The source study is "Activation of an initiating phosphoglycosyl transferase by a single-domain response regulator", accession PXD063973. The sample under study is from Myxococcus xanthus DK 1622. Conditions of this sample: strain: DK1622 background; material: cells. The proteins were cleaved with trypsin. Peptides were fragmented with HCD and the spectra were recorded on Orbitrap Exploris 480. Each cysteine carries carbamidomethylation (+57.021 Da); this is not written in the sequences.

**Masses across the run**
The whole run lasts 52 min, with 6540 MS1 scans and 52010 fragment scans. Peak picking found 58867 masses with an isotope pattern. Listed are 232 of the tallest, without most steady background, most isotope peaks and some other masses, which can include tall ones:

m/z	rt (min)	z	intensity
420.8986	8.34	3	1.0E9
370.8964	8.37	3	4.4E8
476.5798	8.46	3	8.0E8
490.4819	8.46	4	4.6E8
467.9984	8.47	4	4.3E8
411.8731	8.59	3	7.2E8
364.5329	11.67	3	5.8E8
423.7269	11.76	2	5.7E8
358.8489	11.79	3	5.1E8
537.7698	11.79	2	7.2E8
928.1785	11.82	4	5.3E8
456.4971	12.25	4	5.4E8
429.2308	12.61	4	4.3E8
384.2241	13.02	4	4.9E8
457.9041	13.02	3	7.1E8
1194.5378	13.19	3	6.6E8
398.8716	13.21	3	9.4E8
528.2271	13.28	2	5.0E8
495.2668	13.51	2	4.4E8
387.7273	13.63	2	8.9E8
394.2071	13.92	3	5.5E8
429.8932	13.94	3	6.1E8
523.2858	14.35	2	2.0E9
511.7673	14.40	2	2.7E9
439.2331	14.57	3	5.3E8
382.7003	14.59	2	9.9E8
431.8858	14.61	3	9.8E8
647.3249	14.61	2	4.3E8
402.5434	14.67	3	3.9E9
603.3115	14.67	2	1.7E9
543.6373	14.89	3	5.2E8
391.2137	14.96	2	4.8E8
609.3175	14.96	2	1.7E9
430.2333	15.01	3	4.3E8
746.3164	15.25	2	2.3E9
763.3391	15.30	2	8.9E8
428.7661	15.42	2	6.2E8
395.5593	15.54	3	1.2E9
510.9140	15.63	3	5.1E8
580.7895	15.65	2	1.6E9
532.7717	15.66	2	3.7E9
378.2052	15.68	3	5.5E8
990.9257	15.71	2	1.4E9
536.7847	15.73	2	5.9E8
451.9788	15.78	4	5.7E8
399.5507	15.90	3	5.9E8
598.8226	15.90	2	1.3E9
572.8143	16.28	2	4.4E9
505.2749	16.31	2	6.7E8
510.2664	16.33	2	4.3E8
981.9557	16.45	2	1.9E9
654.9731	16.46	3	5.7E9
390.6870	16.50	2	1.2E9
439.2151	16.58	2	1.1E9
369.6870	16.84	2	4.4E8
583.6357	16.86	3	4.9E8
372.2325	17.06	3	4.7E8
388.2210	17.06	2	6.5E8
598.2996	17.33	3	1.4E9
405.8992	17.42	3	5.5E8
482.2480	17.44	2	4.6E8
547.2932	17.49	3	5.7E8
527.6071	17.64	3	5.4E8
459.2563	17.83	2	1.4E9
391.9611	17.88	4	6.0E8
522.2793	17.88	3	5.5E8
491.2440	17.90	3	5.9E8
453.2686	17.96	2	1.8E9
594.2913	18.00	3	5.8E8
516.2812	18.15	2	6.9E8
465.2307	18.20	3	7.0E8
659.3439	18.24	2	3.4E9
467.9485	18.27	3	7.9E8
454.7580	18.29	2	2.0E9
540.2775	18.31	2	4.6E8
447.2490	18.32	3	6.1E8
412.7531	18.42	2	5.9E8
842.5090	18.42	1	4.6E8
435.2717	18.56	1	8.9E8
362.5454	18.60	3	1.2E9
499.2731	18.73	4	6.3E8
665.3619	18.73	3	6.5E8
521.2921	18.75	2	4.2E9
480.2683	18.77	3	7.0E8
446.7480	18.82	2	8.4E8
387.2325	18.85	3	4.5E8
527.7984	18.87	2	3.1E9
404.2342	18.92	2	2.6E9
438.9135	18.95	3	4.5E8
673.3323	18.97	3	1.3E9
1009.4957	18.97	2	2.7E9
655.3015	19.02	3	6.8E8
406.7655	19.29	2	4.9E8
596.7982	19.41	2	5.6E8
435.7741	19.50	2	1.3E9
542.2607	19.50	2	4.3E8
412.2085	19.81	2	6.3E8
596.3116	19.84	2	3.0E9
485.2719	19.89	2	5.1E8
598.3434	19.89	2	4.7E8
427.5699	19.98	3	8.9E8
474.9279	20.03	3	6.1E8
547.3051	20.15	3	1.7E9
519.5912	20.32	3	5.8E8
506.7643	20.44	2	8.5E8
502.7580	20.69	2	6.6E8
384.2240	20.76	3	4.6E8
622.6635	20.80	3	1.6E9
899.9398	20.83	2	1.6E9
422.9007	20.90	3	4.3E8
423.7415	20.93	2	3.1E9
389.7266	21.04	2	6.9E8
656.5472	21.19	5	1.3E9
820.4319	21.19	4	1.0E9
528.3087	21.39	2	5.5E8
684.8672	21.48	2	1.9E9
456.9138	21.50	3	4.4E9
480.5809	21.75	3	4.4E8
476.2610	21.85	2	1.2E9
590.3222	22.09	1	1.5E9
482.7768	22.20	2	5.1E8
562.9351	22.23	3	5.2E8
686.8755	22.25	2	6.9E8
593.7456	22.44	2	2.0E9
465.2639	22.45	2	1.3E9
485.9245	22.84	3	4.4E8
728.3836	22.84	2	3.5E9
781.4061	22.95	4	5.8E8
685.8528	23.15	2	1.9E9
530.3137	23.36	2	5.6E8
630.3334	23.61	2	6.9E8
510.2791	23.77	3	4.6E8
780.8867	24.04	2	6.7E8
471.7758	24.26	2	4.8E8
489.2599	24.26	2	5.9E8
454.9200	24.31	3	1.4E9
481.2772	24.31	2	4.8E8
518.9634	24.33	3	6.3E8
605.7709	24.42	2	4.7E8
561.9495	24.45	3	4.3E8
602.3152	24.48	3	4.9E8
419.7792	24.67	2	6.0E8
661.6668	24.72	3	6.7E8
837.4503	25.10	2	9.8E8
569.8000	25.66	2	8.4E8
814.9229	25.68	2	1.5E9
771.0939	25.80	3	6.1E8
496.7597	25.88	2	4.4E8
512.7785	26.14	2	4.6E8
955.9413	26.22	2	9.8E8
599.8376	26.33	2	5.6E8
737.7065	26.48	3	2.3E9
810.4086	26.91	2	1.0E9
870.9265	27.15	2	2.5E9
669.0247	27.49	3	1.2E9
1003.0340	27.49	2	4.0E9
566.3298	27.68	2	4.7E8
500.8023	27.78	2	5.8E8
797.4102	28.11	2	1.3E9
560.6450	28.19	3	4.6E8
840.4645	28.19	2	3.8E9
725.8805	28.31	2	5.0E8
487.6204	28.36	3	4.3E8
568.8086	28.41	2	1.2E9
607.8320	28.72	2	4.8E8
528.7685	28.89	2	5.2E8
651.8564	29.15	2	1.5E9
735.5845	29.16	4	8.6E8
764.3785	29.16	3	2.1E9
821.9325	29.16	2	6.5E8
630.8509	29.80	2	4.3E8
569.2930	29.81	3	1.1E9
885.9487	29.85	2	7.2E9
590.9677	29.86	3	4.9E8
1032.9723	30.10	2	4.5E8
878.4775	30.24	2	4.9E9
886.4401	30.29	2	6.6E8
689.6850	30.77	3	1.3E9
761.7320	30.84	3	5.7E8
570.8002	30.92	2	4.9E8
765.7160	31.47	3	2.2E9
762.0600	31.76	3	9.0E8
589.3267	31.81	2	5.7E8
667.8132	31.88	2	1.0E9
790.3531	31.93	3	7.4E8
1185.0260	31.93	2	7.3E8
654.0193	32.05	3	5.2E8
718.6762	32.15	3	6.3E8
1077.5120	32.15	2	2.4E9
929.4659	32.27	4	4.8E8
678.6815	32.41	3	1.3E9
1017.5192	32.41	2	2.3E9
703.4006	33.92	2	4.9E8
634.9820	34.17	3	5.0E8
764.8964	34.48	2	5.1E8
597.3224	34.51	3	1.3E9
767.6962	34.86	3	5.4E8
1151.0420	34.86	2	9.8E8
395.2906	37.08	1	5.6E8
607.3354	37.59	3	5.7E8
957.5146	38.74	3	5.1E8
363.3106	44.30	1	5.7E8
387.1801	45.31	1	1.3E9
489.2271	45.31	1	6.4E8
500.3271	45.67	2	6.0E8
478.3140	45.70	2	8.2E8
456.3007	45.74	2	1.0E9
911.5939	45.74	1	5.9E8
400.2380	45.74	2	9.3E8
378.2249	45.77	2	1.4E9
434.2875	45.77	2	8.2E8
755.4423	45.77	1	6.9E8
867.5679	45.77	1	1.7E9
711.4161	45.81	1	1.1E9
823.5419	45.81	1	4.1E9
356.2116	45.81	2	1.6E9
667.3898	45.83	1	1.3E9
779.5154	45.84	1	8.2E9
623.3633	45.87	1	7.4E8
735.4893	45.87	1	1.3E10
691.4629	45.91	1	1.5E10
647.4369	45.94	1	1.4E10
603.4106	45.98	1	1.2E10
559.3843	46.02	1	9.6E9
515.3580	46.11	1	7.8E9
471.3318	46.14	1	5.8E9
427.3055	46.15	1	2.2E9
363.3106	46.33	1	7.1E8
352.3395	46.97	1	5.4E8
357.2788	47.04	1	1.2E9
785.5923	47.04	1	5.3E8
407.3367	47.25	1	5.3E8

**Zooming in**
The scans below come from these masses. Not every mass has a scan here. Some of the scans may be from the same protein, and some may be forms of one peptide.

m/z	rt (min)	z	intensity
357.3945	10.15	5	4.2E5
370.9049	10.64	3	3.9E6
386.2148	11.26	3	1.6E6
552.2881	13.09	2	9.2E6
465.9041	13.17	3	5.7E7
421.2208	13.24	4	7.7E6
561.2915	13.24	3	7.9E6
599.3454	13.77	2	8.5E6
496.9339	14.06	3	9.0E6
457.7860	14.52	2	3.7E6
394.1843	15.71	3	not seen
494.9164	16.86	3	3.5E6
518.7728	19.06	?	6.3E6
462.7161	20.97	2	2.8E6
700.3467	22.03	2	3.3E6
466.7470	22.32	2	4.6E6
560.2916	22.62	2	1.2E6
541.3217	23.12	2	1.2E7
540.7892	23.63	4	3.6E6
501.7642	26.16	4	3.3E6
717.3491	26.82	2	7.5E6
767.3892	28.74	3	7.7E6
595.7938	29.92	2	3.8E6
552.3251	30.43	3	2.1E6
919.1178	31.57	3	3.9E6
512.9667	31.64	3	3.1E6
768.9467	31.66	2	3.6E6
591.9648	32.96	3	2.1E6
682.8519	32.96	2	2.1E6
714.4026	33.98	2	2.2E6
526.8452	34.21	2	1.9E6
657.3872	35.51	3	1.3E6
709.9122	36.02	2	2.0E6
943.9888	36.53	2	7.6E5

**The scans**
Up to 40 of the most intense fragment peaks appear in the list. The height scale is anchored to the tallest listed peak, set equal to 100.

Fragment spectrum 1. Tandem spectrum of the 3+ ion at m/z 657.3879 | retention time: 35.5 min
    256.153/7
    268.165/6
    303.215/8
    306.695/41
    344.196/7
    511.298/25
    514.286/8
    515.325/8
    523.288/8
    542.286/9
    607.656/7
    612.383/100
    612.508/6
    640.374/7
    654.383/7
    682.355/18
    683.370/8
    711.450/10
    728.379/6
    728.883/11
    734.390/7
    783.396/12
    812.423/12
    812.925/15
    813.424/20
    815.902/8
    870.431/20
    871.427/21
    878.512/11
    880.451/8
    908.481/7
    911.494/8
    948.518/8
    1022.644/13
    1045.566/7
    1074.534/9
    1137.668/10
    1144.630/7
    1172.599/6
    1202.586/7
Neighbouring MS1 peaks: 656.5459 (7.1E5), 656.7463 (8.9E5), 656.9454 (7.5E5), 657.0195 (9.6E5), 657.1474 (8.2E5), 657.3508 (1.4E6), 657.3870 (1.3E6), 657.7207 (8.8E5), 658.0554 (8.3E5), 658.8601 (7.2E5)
Match: TLPVFFKDPTLVPAVVAR (prob. 90%)
Source protein: Social motility and stimulation tgl protein (MXAN_3083, Q1D7T7)
Fragment annotation:
* 515.325 = y5
* 612.383 = y6
* 306.695 = y6^2
* 711.450 = y7
* 1022.644 = y10
* 1137.668 = y11
* 878.512 = y16^2
* 948.518 = b8
* 1045.566 = b9
* 523.288 = b9^2
* 514.286 = b9-H2O^2
* 268.165 = internal-VPA
* 344.196 = internal-PVF
* 734.390 = internal-PVFFKD
Probably co-isolated: ELAGLAVIGAGFSTGSTVYR, 3+, precursor 657.02. Ions: b7 654.383, y6 682.355, y7 783.396, y8 870.431, y12 1202.586

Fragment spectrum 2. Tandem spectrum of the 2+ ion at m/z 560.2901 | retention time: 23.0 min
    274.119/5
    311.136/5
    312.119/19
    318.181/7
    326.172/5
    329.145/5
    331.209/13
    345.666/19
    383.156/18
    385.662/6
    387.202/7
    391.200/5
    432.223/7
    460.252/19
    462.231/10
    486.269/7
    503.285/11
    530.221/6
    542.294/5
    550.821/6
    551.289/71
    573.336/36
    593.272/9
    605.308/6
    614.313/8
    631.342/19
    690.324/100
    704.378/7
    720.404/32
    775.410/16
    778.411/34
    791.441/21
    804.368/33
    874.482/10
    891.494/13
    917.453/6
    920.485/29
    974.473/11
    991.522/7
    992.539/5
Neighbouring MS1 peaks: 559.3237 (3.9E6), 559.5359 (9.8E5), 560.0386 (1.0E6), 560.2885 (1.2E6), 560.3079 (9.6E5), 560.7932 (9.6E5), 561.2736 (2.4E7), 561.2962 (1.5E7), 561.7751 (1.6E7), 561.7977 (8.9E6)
Match: QAEAFLEVGR (prob. 90%)
Source protein: PmbA/tldD protein (MXAN_2518, Q1D9D6)
Fragment annotation:
* 331.209 = y3
* 460.252 = y4
* 573.336 = y5
* 720.404 = y6
* 791.441 = y7
* 920.485 = y8
* 991.522 = y9
* 329.145 = b3
* 311.136 = b3-H2O
* 312.119 = b3-NH3
* 383.156 = b4-NH3
* 530.221 = b5-NH3
* 551.289 = precursor-H2O^2
Probably co-isolated: FGLNPMASER, 2+, precursor 561.27. Ions: b3 318.181, b4 432.223, y4 462.231, y5 593.272, y6 690.324, y7 804.368, y8 917.453, y9 974.473

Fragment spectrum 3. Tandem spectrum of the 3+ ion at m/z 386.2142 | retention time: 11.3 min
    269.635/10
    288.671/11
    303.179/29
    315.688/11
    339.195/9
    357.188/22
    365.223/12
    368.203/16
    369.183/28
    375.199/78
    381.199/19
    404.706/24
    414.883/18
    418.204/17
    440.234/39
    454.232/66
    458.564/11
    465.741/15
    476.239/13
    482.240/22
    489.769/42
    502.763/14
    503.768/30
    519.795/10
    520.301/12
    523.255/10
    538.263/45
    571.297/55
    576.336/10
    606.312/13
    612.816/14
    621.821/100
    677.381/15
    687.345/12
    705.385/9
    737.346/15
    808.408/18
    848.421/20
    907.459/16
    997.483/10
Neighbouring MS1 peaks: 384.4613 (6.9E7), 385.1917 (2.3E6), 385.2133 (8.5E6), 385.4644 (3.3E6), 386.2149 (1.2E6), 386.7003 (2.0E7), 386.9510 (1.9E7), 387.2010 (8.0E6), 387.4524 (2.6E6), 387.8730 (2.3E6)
Match: unassigned

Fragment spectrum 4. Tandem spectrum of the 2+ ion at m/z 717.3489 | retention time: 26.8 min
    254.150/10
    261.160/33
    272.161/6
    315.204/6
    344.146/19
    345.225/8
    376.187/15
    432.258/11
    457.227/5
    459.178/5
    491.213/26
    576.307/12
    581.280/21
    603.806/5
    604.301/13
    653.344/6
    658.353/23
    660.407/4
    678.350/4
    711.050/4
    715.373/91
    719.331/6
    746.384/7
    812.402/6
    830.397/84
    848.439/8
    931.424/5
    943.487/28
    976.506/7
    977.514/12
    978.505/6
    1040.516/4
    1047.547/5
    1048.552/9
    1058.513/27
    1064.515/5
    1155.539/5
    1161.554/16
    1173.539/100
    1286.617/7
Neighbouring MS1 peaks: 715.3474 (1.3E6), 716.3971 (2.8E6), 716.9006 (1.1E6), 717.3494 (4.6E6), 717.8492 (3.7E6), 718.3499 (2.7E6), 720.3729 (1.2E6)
Match: FLDDLDGPESIGR (prob. 99%)
Source protein: PmbA/tldD protein (MXAN_2518, Q1D9D6)
Fragment annotation:
* 345.225 = y3
* 432.258 = y4
* 658.353 = y6
* 715.373 = y7
* 830.397 = y8
* 943.487 = y9
* 1058.513 = y10
* 1173.539 = y11
* 1286.617 = y12
* 261.160 = b2
* 376.187 = b3
* 491.213 = b4
* 604.301 = b5
* 719.331 = b6
* 1155.539 = y11-H2O
* 576.307 = a5
* 344.146 = internal-LDD
* 457.227 = internal-LDDL

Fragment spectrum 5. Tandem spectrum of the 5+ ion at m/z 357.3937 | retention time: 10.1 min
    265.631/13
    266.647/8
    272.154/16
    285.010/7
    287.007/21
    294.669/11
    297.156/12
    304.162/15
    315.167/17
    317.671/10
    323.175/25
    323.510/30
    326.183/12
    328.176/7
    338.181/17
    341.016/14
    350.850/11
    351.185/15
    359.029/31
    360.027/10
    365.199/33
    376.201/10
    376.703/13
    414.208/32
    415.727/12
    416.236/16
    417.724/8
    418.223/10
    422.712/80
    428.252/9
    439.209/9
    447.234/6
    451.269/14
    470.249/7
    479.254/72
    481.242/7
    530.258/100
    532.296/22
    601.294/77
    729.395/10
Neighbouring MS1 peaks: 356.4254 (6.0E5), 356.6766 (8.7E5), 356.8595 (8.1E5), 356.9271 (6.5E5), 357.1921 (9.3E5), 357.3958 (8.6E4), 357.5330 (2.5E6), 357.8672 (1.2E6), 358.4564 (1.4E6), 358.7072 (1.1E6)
Match: not identified

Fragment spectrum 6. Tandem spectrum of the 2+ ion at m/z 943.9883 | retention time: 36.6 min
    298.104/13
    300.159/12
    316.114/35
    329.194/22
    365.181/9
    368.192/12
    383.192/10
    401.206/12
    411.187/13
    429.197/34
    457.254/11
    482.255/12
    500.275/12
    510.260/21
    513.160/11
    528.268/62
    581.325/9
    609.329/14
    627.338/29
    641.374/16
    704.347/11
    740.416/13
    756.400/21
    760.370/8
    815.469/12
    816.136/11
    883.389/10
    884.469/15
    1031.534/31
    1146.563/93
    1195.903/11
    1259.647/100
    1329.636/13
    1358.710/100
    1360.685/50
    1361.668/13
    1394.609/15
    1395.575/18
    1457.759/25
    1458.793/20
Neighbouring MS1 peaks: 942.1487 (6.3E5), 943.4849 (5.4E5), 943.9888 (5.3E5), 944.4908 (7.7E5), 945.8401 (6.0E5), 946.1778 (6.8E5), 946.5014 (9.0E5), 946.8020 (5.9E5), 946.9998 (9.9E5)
Match: EGELVVIDFQDALQGPR picked at isotope +1 (prob. 99%)
Source protein: Phosphotransferase (MXAN_2042, Q1DAQ2)
Fragment annotation:
* 329.194 = y3
* 457.254 = y4
* 641.374 = y6
* 756.400 = y7
* 884.469 = y8
* 1031.534 = y9
* 1146.563 = y10
* 1259.647 = y11
* 1358.710 = y12
* 1457.759 = y13
* 316.114 = b3
* 429.197 = b4
* 528.268 = b5
* 627.338 = b6
* 740.416 = b7
* 298.104 = b3-H2O
* 411.187 = b4-H2O
* 510.260 = b5-H2O
* 609.329 = b6-H2O
* 401.206 = a4
* 500.275 = a5

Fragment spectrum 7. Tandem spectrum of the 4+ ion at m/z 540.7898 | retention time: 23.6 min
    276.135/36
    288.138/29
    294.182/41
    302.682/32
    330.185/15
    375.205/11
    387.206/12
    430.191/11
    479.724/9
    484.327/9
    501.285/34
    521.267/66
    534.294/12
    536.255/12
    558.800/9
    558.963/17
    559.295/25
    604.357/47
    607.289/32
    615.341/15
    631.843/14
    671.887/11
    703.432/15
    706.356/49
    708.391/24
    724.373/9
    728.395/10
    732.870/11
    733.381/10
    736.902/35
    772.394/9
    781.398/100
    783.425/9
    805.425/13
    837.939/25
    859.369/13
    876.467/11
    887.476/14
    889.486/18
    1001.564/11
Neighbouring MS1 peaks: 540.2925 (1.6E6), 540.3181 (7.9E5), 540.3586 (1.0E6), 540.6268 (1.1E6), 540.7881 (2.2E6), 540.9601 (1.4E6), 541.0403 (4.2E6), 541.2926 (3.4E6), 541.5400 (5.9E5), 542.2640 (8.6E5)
Match: GVMVVLPSDHHVADVPGFKR (prob. 99%)
Source protein: mannose-1-phosphate guanylyltransferase (MXAN_6501, Q1CY99)
Fragment annotation:
* 604.357 = y5
* 302.682 = y5^2
* 703.432 = y6
* 889.486 = y8
* 631.843 = y11^2
* 732.870 = y13^2
* 781.398 = y14^2
* 521.267 = y14^3
* 837.939 = y15^2
* 558.963 = y15^3
* 887.476 = y16^2
* 288.138 = b3
* 387.206 = b4
* 772.394 = y14-H2O^2
* 330.185 = internal-VMV
* 559.295 = y15^3 isotope

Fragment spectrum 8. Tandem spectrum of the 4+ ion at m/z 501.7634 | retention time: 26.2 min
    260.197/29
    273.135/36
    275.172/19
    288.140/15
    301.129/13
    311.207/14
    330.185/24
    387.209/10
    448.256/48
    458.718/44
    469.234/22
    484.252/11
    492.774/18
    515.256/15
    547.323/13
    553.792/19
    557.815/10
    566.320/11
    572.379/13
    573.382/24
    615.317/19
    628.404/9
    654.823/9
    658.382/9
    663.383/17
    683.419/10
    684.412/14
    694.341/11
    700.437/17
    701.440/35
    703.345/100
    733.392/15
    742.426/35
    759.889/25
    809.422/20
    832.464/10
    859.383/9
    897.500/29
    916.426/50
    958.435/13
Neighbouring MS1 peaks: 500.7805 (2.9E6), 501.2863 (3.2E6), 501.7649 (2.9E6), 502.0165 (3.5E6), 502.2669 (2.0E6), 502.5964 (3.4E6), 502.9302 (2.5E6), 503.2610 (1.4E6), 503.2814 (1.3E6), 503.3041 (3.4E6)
Relative to scan 7, the neutral mass is about 156.11 Da lighter. Shared peaks include scan 7's b3 and b4. Moved by the same mass, divided by the ion's charge: that scan's y5 to 448.256 (y4 here), y6 to 547.323 (y5 here), y8 to 733.392 (y7 here), y11^2 to 553.792 (y10^2 here), y13^2 to 654.823 (y12^2 here).
Match: GVMVVLPSDHHVADVPGFK (prob. 99%)
Source protein: mannose-1-phosphate guanylyltransferase (MXAN_6501, Q1CY99)
Fragment annotation:
* 448.256 = y4
* 547.323 = y5
* 733.392 = y7
* 832.464 = y8
* 553.792 = y10^2
* 654.823 = y12^2
* 703.345 = y13^2
* 469.234 = y13^3
* 759.889 = y14^2
* 809.422 = y15^2
* 288.140 = b3
* 387.209 = b4
* 694.341 = y13-H2O^2
* 330.185 = internal-VMV

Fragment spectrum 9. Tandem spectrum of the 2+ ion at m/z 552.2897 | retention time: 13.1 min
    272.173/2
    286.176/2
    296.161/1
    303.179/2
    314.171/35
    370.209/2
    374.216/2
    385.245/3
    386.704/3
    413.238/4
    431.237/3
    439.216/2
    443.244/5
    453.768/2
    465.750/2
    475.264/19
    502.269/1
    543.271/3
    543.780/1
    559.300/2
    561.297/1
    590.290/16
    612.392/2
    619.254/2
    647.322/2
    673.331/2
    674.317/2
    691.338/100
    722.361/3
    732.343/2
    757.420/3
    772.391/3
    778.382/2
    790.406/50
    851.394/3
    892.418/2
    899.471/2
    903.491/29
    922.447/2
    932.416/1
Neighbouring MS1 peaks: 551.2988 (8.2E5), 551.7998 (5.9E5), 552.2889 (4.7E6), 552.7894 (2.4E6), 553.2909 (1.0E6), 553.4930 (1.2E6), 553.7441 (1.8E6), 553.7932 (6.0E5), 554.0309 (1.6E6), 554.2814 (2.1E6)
Match: AELVTDTQAR (prob. 99%)
Source protein: Membrane protein (MXAN_5028, Q1D2E0)
Fragment annotation:
* 374.216 = y3
* 475.264 = y4
* 590.290 = y5
* 691.338 = y6
* 790.406 = y7
* 903.491 = y8
* 314.171 = b3
* 413.238 = b4
* 673.331 = y6-H2O
* 674.317 = y6-NH3
* 772.391 = y7-H2O
* 386.704 = y7-H2O^2
* 443.244 = y8-H2O^2
* 296.161 = b3-H2O
* 286.176 = a3
* 385.245 = a4
* 543.780 = precursor-NH3^2

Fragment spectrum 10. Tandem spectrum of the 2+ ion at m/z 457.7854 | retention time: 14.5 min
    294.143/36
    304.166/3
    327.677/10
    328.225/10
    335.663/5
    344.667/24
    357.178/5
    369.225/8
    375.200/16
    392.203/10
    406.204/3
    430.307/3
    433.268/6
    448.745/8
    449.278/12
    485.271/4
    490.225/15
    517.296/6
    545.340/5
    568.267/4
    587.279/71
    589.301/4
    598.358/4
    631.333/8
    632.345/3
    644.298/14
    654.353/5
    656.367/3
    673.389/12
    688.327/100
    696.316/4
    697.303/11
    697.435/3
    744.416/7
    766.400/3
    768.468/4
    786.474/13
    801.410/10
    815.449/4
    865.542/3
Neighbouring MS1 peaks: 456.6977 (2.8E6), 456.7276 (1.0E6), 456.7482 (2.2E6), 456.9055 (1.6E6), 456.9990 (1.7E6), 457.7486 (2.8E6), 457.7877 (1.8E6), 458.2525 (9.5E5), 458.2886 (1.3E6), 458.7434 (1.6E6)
Match: KLQDLVAK (prob. 90%)
Source protein: Phosphotransferase (MXAN_2042, Q1DAQ2)
Fragment annotation:
* 430.307 = y4
* 545.340 = y5
* 673.389 = y6
* 786.474 = y7
* 485.271 = b4
* 598.358 = b5
* 697.435 = b6
* 768.468 = b7
* 656.367 = y6-NH3
* 449.278 = precursor-NH3^2
Probably co-isolated: LITPDEAR, 2+, precursor 457.75. Ions: b3 328.225, y3 375.200, y4 490.225, y5 587.279, y6 688.327, y7 801.410

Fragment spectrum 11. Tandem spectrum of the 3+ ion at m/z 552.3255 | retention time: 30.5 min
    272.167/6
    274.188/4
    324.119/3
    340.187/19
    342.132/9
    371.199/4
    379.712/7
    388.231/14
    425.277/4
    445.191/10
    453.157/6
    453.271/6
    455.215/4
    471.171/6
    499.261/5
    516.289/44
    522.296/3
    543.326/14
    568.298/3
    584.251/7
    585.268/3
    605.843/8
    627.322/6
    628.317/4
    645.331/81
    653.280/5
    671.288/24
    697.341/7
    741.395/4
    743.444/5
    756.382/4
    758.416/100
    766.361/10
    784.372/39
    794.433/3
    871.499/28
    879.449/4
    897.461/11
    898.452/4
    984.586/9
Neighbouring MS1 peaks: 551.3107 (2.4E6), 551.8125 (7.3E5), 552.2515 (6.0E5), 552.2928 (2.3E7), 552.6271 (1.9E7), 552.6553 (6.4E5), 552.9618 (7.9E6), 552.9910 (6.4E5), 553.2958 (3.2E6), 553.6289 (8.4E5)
Match: VKGNPGFLVSIPASLR (prob. 60%)
Source protein: Phosphotransferase (MXAN_2042, Q1DAQ2), if the peptide is right
Fragment annotation:
* 543.326 = y5
* 272.167 = y5^2
* 743.444 = y7

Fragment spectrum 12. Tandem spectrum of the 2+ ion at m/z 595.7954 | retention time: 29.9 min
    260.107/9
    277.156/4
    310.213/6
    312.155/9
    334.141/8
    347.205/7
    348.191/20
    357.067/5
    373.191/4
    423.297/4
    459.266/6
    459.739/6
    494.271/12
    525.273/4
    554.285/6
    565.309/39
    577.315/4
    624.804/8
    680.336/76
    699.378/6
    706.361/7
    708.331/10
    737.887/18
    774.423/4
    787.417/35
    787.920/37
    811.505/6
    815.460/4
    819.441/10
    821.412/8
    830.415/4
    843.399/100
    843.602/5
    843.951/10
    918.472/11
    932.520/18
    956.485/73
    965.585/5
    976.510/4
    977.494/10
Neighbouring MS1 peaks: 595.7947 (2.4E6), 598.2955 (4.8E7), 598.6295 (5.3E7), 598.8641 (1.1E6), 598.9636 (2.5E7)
Match: SFLYDAFTAR (prob. 99%)
Source protein: PmbA/tldD protein (MXAN_2518, Q1D9D6)
Fragment annotation:
* 347.205 = y3
* 494.271 = y4
* 565.309 = y5
* 680.336 = y6
* 843.399 = y7
* 956.485 = y8
* 348.191 = b3
* 277.156 = internal-LY
* 334.141 = internal-DAF

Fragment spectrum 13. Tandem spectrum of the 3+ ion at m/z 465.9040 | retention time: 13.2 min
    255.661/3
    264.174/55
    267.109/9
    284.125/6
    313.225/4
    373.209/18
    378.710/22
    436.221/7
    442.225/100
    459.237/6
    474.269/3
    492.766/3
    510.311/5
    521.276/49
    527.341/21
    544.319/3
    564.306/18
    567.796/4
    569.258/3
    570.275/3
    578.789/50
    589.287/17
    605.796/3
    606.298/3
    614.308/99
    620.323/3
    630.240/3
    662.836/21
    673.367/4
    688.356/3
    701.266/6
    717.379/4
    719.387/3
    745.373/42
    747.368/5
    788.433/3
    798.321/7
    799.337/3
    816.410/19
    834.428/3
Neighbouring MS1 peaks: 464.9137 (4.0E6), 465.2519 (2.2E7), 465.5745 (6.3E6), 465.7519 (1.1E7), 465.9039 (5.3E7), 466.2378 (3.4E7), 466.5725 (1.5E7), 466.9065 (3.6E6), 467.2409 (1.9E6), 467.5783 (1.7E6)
Match: unknown
A peptide near this m/z would explain some peaks: LAGVTDPEK, 2+, precursor 465.25. Ions: y3 373.209, y5 589.287, y6 688.356, y7 745.373, y8 816.410

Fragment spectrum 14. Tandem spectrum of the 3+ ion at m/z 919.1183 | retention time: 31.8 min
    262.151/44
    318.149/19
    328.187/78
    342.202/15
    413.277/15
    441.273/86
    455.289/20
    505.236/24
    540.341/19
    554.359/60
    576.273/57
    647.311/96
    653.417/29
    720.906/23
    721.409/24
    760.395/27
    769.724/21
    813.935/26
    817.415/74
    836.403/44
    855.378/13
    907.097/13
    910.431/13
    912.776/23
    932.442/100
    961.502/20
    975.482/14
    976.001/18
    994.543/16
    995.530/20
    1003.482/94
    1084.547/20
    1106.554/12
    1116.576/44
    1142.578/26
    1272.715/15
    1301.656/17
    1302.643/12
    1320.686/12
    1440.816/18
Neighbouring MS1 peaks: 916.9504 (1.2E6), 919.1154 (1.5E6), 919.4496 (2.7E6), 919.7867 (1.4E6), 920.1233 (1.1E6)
Match: VDILIVDDNSPDGTGQLADGLAAQDSR (prob. 99%)
Source protein: Glycosyl transferase, group 2 family protein (MXAN_4719, Q1D392)
Fragment annotation:
* 262.151 = y2
* 505.236 = y4
* 576.273 = y5
* 647.311 = y6
* 760.395 = y7
* 817.415 = y8
* 932.442 = y9
* 1003.482 = y10
* 1116.576 = y11
* 1301.656 = y13
* 836.403 = y17^2
* 328.187 = b3
* 441.273 = b4
* 554.359 = b5
* 653.417 = b6
* 1084.547 = b10
* 413.277 = a4
* 342.202 = internal-DIL
* 455.289 = internal-DILI

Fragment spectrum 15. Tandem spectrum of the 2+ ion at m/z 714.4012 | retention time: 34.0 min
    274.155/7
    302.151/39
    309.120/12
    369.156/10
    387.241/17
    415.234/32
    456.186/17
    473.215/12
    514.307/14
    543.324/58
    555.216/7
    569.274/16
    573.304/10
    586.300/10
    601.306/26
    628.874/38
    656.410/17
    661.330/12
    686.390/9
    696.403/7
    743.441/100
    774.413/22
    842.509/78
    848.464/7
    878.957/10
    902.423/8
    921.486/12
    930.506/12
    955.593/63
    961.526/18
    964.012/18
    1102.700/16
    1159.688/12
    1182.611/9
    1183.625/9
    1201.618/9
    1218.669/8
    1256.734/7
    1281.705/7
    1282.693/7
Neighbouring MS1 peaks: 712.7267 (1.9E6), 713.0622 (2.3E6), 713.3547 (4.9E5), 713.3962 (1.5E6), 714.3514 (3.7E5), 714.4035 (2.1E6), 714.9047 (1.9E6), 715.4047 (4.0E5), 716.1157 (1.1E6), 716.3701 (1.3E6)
Match: GNPGFLVSIPASLR (prob. 99%)
Source protein: Phosphotransferase (MXAN_2042, Q1DAQ2)
Fragment annotation:
* 543.324 = y5
* 656.410 = y6
* 743.441 = y7
* 842.509 = y8
* 955.593 = y9
* 1159.688 = y11
* 1256.734 = y12
* 628.874 = y12^2
* 473.215 = b5
* 586.300 = b6
* 309.120 = b4-NH3
* 456.186 = b5-NH3
* 569.274 = b6-NH3
* 302.151 = internal-PGF
* 415.234 = internal-PGFL
* 514.307 = internal-PGFLV

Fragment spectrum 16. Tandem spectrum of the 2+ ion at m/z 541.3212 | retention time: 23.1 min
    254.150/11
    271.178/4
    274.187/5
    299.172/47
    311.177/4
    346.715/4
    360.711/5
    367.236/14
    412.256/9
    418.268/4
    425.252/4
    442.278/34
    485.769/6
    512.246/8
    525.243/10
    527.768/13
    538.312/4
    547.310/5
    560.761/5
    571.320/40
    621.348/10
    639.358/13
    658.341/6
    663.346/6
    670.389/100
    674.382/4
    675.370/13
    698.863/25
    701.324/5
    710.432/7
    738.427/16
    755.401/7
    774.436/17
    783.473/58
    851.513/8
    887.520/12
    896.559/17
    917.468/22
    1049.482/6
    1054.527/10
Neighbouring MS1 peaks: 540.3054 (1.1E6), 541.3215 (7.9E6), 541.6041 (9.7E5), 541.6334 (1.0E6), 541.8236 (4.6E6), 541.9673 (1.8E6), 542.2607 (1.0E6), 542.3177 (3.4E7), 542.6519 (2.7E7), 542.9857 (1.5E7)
Match: ANLLVEPVAR (prob. 99%)
Source protein: mannose-1-phosphate guanylyltransferase (MXAN_6501, Q1CY99)
Fragment annotation:
* 442.278 = y4
* 571.320 = y5
* 670.389 = y6
* 783.473 = y7
* 896.559 = y8
* 299.172 = b3
* 412.256 = b4
* 425.252 = y4-NH3
* 271.178 = a3
Probably co-isolated: GRGPVATVLVQEGTLK, 3+, precursor 542.32. Ions: y4 418.268, b6 538.312, y5 547.310, b7 639.358, y6 675.370, b8 738.427, y7 774.436, b9 851.513, y8 887.520

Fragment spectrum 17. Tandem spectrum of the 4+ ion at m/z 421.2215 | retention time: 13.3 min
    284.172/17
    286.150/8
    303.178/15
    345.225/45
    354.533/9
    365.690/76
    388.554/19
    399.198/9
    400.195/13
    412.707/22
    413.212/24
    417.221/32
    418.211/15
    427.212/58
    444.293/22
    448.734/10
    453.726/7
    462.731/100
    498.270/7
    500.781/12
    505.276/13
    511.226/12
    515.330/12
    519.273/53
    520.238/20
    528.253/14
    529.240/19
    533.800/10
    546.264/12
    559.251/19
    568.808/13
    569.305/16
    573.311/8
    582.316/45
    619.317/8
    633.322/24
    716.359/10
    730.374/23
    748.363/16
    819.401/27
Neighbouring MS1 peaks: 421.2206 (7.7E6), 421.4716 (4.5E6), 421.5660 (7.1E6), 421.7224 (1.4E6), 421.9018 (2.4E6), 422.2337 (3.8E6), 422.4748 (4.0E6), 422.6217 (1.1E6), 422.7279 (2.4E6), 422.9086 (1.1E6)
Match: TREELSHALVENQR (prob. 99%)
Source protein: Membrane protein (MXAN_5028, Q1D2E0)
Fragment annotation:
* 303.178 = y2
* 417.221 = y3
* 546.264 = y4
* 716.359 = b6
* 427.212 = b7^2
* 462.731 = b8^2
* 519.273 = b9^2
* 568.808 = b10^2
* 286.150 = y2-NH3
* 400.195 = y3-NH3
* 528.253 = y4-H2O
* 529.240 = y4-NH3
* 418.211 = b7-H2O^2
* 453.726 = b8-H2O^2
* 569.305 = b10^2 isotope

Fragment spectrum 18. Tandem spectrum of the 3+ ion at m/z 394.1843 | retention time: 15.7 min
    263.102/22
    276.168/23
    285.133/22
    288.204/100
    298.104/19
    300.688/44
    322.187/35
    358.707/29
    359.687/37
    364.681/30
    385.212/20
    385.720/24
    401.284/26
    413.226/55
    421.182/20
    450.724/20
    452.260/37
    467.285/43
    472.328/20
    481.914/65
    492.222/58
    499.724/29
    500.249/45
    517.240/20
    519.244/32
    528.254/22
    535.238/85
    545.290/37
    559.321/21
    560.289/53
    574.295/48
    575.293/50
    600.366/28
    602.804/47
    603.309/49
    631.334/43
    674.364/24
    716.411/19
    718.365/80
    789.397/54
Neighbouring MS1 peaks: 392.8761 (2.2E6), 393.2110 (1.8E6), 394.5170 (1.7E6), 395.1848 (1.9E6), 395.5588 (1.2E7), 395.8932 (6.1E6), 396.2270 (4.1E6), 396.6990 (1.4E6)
Match: FDEASAFHTR (prob. 99%)
Source protein: diguanylate cyclase (MXAN_2643, Q1D911)
Fragment annotation:
* 276.168 = y2
* 413.226 = y3
* 560.289 = y4
* 631.334 = y5
* 718.365 = y6
* 359.687 = y6^2
* 789.397 = y7
* 517.240 = y9^2
* 263.102 = b2
* 450.724 = y8-H2O^2

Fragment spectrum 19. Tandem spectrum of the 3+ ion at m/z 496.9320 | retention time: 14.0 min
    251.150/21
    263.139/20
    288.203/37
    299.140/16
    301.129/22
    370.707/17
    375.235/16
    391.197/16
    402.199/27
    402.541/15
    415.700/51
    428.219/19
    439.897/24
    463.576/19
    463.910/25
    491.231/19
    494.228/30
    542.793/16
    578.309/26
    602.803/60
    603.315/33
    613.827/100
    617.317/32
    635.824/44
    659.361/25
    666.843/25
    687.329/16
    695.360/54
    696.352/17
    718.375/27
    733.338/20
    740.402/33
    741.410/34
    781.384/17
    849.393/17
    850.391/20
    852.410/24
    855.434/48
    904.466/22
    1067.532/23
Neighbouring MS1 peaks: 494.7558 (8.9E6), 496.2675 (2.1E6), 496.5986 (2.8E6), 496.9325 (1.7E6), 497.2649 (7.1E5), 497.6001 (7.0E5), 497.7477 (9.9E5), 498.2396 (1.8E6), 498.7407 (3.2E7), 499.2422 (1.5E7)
Match: VYAATKHDLDLSR (prob. 99%)
Source protein: Membrane protein (MXAN_5028, Q1D2E0)
Fragment annotation:
* 375.235 = y3
* 718.375 = y6
* 855.434 = y7
* 428.219 = y7^2
* 542.793 = y9^2
* 578.309 = y10^2
* 613.827 = y11^2
* 695.360 = y12^2
* 463.910 = y12^3
* 263.139 = b2

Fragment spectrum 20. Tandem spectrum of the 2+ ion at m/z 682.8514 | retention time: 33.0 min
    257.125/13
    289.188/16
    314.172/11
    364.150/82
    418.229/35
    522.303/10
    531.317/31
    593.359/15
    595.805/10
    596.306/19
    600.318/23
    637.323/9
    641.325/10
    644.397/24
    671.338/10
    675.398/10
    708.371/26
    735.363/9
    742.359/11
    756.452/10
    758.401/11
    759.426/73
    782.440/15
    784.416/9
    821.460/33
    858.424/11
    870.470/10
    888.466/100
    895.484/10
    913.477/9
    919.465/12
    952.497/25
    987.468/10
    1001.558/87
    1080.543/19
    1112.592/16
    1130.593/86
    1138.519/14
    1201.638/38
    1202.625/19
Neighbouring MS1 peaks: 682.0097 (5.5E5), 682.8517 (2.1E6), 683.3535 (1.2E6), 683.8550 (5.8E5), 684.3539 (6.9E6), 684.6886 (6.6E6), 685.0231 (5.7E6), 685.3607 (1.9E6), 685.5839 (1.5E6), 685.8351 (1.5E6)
Match: YAELEDLLEAAK (prob. 99%)
Source protein: RNA methyltransferase, TrmH family, group 3 (MXAN_3063, Q1D7V2)
Fragment annotation:
* 289.188 = y3
* 418.229 = y4
* 531.317 = y5
* 644.397 = y6
* 759.426 = y7
* 888.466 = y8
* 1001.558 = y9
* 1130.593 = y10
* 1201.638 = y11
* 364.150 = b3
* 1112.592 = y10-H2O
* 314.172 = internal-AEL

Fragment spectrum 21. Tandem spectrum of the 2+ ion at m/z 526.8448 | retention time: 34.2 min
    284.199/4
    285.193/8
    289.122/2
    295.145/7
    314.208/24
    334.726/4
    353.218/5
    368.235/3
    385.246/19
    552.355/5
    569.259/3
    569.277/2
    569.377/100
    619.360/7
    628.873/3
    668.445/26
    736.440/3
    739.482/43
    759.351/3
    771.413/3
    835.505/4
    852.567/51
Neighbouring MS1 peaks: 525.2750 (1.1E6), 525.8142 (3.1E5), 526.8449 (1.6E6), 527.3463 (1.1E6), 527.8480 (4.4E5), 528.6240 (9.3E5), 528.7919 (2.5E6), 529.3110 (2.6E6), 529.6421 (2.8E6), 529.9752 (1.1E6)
Match: SILAVPLLAR (prob. 90%)
Source protein: diguanylate cyclase (MXAN_2643, Q1D911)
Fragment annotation:
* 569.377 = y5
* 285.193 = y5^2
* 668.445 = y6
* 334.726 = y6^2
* 739.482 = y7
* 852.567 = y8
* 314.208 = b3
* 385.246 = b4
* 552.355 = y5-NH3
* 284.199 = internal-LAV

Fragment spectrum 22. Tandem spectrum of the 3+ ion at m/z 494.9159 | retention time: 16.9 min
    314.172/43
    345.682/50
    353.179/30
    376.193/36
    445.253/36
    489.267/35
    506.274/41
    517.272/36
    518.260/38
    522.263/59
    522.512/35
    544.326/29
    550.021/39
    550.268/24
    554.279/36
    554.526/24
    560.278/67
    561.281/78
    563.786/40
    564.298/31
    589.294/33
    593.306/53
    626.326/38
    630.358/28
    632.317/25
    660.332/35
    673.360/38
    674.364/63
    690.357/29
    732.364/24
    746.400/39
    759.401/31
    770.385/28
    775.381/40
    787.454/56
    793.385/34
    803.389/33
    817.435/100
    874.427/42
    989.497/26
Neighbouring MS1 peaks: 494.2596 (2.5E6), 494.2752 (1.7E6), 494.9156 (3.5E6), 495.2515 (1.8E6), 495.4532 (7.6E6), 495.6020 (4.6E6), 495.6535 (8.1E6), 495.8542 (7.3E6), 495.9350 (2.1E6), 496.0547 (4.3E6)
Match: LVHDVGGDPSFSPR (prob. 60%)
Source protein: diguanylate cyclase (MXAN_2643, Q1D911), if the peptide is right
Fragment annotation:
* 506.274 = y4
* 593.306 = y5
* 690.357 = y6
* 345.682 = y6^2
* 793.385 = b8
* 775.381 = b8-H2O

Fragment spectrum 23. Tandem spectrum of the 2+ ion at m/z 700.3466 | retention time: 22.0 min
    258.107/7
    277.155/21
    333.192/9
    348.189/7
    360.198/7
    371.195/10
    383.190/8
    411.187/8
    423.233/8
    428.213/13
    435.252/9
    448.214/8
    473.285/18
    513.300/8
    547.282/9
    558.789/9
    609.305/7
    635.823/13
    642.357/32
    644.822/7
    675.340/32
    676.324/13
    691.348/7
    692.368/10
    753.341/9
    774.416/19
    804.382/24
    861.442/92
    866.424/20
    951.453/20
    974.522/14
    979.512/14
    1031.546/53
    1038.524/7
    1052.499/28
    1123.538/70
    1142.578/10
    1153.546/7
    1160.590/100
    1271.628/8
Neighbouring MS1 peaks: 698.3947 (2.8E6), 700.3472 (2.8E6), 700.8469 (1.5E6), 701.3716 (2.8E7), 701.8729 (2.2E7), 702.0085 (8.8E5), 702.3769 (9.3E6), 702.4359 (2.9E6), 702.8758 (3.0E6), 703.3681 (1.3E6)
Match: YIATFQEVSGER (prob. 99%)
Source protein: Phosphotransferase (MXAN_2042, Q1DAQ2)
Fragment annotation:
* 448.214 = y4
* 547.282 = y5
* 676.324 = y6
* 804.382 = y7
* 951.453 = y8
* 1052.499 = y9
* 1123.538 = y10
* 277.155 = b2
* 348.189 = b3

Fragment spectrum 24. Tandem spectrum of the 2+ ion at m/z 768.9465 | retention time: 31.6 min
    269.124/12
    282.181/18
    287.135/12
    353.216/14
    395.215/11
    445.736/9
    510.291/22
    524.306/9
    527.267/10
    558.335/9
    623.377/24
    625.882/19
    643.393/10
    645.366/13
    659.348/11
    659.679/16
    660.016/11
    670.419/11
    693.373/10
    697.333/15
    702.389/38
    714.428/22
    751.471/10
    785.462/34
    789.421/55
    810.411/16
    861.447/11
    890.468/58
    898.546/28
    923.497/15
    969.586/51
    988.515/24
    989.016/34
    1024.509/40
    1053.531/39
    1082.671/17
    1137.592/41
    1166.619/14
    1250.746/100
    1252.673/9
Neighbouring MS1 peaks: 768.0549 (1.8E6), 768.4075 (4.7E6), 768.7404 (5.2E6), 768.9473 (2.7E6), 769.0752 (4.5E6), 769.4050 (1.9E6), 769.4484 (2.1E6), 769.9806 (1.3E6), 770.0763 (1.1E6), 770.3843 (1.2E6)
Match: NTAPAIALAAVQVAAR (prob. 90%)
Source protein: mannose-1-phosphate guanylyltransferase (MXAN_6501, Q1CY99)
Fragment annotation:
* 643.393 = y6
* 714.428 = y7
* 785.462 = y8
* 898.546 = y9
* 969.586 = y10
* 1082.671 = y11
* 1250.746 = y13
* 625.882 = y13^2
* 287.135 = b3
* 269.124 = b3-H2O
* 282.181 = internal-PAI
* 353.216 = internal-APAI
Probably co-isolated: DVLPDHLAYILYTSGSTGRPK, 3+, precursor 768.41. Ions: y5 558.335, y6 645.366, y7 702.389, y8 789.421, b8 861.447, y9 890.468, b9 1024.509, y10 1053.531, b10 1137.592, y11 1166.619

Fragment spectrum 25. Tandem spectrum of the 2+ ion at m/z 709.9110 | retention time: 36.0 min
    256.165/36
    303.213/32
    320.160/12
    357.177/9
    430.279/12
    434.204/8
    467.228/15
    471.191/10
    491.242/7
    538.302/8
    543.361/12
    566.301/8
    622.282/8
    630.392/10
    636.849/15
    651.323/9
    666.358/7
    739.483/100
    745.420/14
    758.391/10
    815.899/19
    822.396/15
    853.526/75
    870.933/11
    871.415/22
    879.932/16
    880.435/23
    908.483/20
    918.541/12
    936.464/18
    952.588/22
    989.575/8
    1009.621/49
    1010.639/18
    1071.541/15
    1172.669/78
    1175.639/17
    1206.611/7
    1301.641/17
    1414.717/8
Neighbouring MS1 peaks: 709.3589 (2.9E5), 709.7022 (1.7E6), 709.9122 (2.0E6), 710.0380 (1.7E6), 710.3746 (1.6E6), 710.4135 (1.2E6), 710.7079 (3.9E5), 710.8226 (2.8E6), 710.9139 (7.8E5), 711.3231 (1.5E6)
Match: FVYGVNPVLAALR (prob. 99%)
Source protein: RNA methyltransferase, TrmH family, group 3 (MXAN_3063, Q1D7V2)
Fragment annotation:
* 430.279 = y4
* 543.361 = y5
* 739.483 = y7
* 853.526 = y8
* 952.588 = y9
* 1009.621 = y10
* 1172.669 = y11
* 467.228 = b4
* 566.301 = b5
* 538.302 = a5
* 320.160 = internal-VYG
* 434.204 = internal-YGVN
Probably co-isolated: GVVLQDTLETYYDLVDKR, 3+, precursor 709.70. Ions: b3 256.165, y2 303.213, y5 630.392, y6 745.420, y7 908.483, y8 1071.541, y10 1301.641, y11 1414.717

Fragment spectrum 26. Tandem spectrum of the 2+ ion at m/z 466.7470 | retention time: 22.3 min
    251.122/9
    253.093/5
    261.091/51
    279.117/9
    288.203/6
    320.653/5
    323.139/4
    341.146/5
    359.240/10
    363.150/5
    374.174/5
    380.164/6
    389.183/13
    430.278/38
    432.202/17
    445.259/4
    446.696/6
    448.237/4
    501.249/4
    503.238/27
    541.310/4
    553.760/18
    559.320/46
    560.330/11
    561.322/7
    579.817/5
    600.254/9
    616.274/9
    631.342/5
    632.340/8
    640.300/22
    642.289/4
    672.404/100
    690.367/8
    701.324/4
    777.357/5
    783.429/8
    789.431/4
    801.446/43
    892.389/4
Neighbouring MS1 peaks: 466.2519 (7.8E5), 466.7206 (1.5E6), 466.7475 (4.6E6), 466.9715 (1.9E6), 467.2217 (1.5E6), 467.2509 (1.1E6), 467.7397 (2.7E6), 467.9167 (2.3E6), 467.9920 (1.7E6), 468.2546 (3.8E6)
Match: MELEAALR (prob. 99%)
Source protein: Phosphotransferase (MXAN_2042, Q1DAQ2)
Fragment annotation:
* 288.203 = y2
* 359.240 = y3
* 430.278 = y4
* 559.320 = y5
* 672.404 = y6
* 801.446 = y7
* 261.091 = b2
* 374.174 = b3
* 541.310 = y5-H2O
* 783.429 = y7-H2O

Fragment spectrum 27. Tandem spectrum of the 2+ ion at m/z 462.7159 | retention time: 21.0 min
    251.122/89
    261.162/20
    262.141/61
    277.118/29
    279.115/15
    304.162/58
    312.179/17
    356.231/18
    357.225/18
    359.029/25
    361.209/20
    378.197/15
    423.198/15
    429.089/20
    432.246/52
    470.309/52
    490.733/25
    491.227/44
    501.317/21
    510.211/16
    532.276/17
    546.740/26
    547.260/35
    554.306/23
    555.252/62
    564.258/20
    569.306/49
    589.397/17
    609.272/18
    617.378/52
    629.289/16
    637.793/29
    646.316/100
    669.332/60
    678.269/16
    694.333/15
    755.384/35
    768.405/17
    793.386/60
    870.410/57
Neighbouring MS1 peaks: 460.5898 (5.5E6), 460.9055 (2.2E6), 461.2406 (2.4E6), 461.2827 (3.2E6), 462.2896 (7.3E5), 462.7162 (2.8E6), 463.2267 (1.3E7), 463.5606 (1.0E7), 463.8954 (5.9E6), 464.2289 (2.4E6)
Match: MFNLDER (prob. 99%)
Source protein: Social motility and stimulation tgl protein (MXAN_3083, Q1D7T7)
Fragment annotation:
* 304.162 = y2
* 532.276 = y4
* 646.316 = y5
* 793.386 = y6
* 279.115 = b2
* 629.289 = y5-NH3
* 251.122 = a2
Probably co-isolated: RTVLFVDEIHR, 3+, precursor 462.26. Ions: y2 312.179, b3 357.225, b4 470.309, y4 554.306, b5 617.378, y5 669.332, y6 768.405

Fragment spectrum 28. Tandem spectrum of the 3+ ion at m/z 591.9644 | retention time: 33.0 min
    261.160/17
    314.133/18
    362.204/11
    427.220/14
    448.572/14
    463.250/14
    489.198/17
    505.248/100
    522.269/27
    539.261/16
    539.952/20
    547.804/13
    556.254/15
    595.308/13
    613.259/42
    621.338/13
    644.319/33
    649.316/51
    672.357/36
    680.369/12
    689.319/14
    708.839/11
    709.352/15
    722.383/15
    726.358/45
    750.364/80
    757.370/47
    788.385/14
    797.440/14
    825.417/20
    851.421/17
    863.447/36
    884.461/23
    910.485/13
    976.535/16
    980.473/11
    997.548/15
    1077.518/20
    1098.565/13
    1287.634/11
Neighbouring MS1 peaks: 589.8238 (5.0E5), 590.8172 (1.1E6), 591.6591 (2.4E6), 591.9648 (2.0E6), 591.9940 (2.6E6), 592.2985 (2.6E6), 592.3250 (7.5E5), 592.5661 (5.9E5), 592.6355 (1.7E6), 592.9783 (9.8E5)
Match: FLPEFDSLVLGHEDR (prob. 99%)
Source protein: Winged helix DNA-binding domain-containing protein (MXAN_3125, Q1D7P5)
Fragment annotation:
* 556.254 = y4
* 613.259 = y5
* 726.358 = y6
* 825.417 = y7
* 1287.634 = y11
* 644.319 = y11^2
* 708.839 = y12^2
* 757.370 = y13^2
* 505.248 = y13^3
* 261.160 = b2
* 489.198 = internal-PEFD
* 689.319 = internal-PEFDSL
Probably co-isolated: AVNNWLPEETVEAFR, 3+, precursor 592.30. Ions: y4 522.269, y5 621.338, y6 722.383, y7 851.421, y8 980.473, y9 1077.518

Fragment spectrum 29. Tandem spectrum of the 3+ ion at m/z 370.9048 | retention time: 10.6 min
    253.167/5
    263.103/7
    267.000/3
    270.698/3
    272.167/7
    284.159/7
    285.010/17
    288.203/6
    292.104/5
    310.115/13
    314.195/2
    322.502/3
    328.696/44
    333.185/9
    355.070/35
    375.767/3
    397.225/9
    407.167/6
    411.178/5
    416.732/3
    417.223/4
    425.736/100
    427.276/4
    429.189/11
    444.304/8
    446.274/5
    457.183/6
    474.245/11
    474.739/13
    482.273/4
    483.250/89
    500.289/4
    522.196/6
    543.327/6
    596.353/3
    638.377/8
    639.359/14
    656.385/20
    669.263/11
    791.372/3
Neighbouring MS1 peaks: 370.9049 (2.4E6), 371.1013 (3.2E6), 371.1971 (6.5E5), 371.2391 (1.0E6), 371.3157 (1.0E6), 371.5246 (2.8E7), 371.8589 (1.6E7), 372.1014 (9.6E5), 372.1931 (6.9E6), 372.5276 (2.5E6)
Match: TKKPLPIGTR (prob. 90%)
Source protein: PilZ domain-containing protein (MXAN_2528, Q1D9C6)
Fragment annotation:
* 333.185 = y3
* 446.274 = y4
* 543.327 = y5
* 272.167 = y5^2
Probably co-isolated: FDGHPDLRR, 3+, precursor 371.52. Ions: b2 263.103, y3 444.304, b4 457.183, y5 656.385, b6 669.263

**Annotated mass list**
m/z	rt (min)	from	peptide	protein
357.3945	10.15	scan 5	unlabelled	-
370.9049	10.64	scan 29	TKKPLPIGTR	PilZ domain-containing protein (Q1D9C6)
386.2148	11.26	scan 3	unlabelled	-
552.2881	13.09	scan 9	AELVTDTQAR	Membrane protein (Q1D2E0)
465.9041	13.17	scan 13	unlabelled	-
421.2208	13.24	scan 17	TREELSHALVENQR	Membrane protein (Q1D2E0)
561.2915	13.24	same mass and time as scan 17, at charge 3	TREELSHALVENQR	Membrane protein (Q1D2E0)
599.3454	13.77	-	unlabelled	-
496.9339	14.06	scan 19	VYAATKHDLDLSR	Membrane protein (Q1D2E0)
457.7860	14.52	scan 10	KLQDLVAK	Phosphotransferase (Q1DAQ2)
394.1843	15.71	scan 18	FDEASAFHTR	diguanylate cyclase (Q1D911)
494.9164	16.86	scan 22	LVHDVGGDPSFSPR (uncertain)	diguanylate cyclase (Q1D911), if the peptide is right
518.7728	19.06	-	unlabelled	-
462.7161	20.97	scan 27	MFNLDER	Social motility and stimulation tgl protein (Q1D7T7)
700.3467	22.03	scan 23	YIATFQEVSGER	Phosphotransferase (Q1DAQ2)
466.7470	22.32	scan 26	MELEAALR	Phosphotransferase (Q1DAQ2)
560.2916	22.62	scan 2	QAEAFLEVGR	PmbA/tldD protein (Q1D9D6)
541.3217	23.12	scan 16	ANLLVEPVAR	mannose-1-phosphate guanylyltransferase (Q1CY99)
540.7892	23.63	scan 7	GVMVVLPSDHHVADVPGFKR	mannose-1-phosphate guanylyltransferase (Q1CY99)
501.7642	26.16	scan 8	GVMVVLPSDHHVADVPGFK	mannose-1-phosphate guanylyltransferase (Q1CY99)
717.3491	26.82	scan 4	FLDDLDGPESIGR	PmbA/tldD protein (Q1D9D6)
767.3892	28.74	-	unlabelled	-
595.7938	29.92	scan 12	SFLYDAFTAR	PmbA/tldD protein (Q1D9D6)
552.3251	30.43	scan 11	VKGNPGFLVSIPASLR (uncertain)	Phosphotransferase (Q1DAQ2), if the peptide is right
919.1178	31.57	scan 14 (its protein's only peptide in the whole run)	VDILIVDDNSPDGTGQLADGLAAQDSR	Glycosyl transferase, group 2 family protein (Q1D392) (rests on one peptide)
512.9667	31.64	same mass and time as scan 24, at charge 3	NTAPAIALAAVQVAAR	mannose-1-phosphate guanylyltransferase (Q1CY99)
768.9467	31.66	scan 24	NTAPAIALAAVQVAAR	mannose-1-phosphate guanylyltransferase (Q1CY99)
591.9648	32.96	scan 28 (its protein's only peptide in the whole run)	FLPEFDSLVLGHEDR	Winged helix DNA-binding domain-containing protein (Q1D7P5) (rests on one peptide)
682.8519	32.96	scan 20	YAELEDLLEAAK	RNA methyltransferase, TrmH family, group 3 (Q1D7V2)
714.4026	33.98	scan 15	GNPGFLVSIPASLR	Phosphotransferase (Q1DAQ2)
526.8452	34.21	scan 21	SILAVPLLAR	diguanylate cyclase (Q1D911)
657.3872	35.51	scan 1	TLPVFFKDPTLVPAVVAR	Social motility and stimulation tgl protein (Q1D7T7)
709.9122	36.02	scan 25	FVYGVNPVLAALR	RNA methyltransferase, TrmH family, group 3 (Q1D7V2)
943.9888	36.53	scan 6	EGELVVIDFQDALQGPR picked at isotope +1	Phosphotransferase (Q1DAQ2)

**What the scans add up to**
- Scans 1 and 27: 2 peptides of Social motility and stimulation tgl protein (MXAN_3083, Q1D7T7). These scans cover residues 1-7 and 120-137 of its 155 residues.
- Scans 2, 4 and 12: 3 peptides of PmbA/tldD protein (MXAN_2518, Q1D9D6). These scans cover residues 21-30, 200-212 and 314-323 of its 448 residues.
- Scans 6, 10, 15, 23 and 26: 5 peptides of Phosphotransferase (MXAN_2042, Q1DAQ2). These scans cover residues 1-8, 218-234, 261-272, 305-318 and 332-339 of its 346 residues. Scan 11 may belong here too.
- Scans 7, 8, 16 and 24: 4 peptides of mannose-1-phosphate guanylyltransferase (MXAN_6501, Q1CY99). These scans cover residues 76-101 and 105-124 of its 354 residues.
- Scans 9, 17 and 19: 3 peptides of Membrane protein (MXAN_5028, Q1D2E0). These scans cover residues 41-50, 116-129 and 235-247 of its 342 residues.
- Scans 18 and 21: 2 peptides of diguanylate cyclase (MXAN_2643, Q1D911). These scans cover residues 115-134 of its 364 residues. Scan 22 may belong here too.
- Scans 20 and 25: 2 peptides of RNA methyltransferase, TrmH family, group 3 (MXAN_3063, Q1D7V2). These scans cover residues 36-48 and 112-123 of its 282 residues.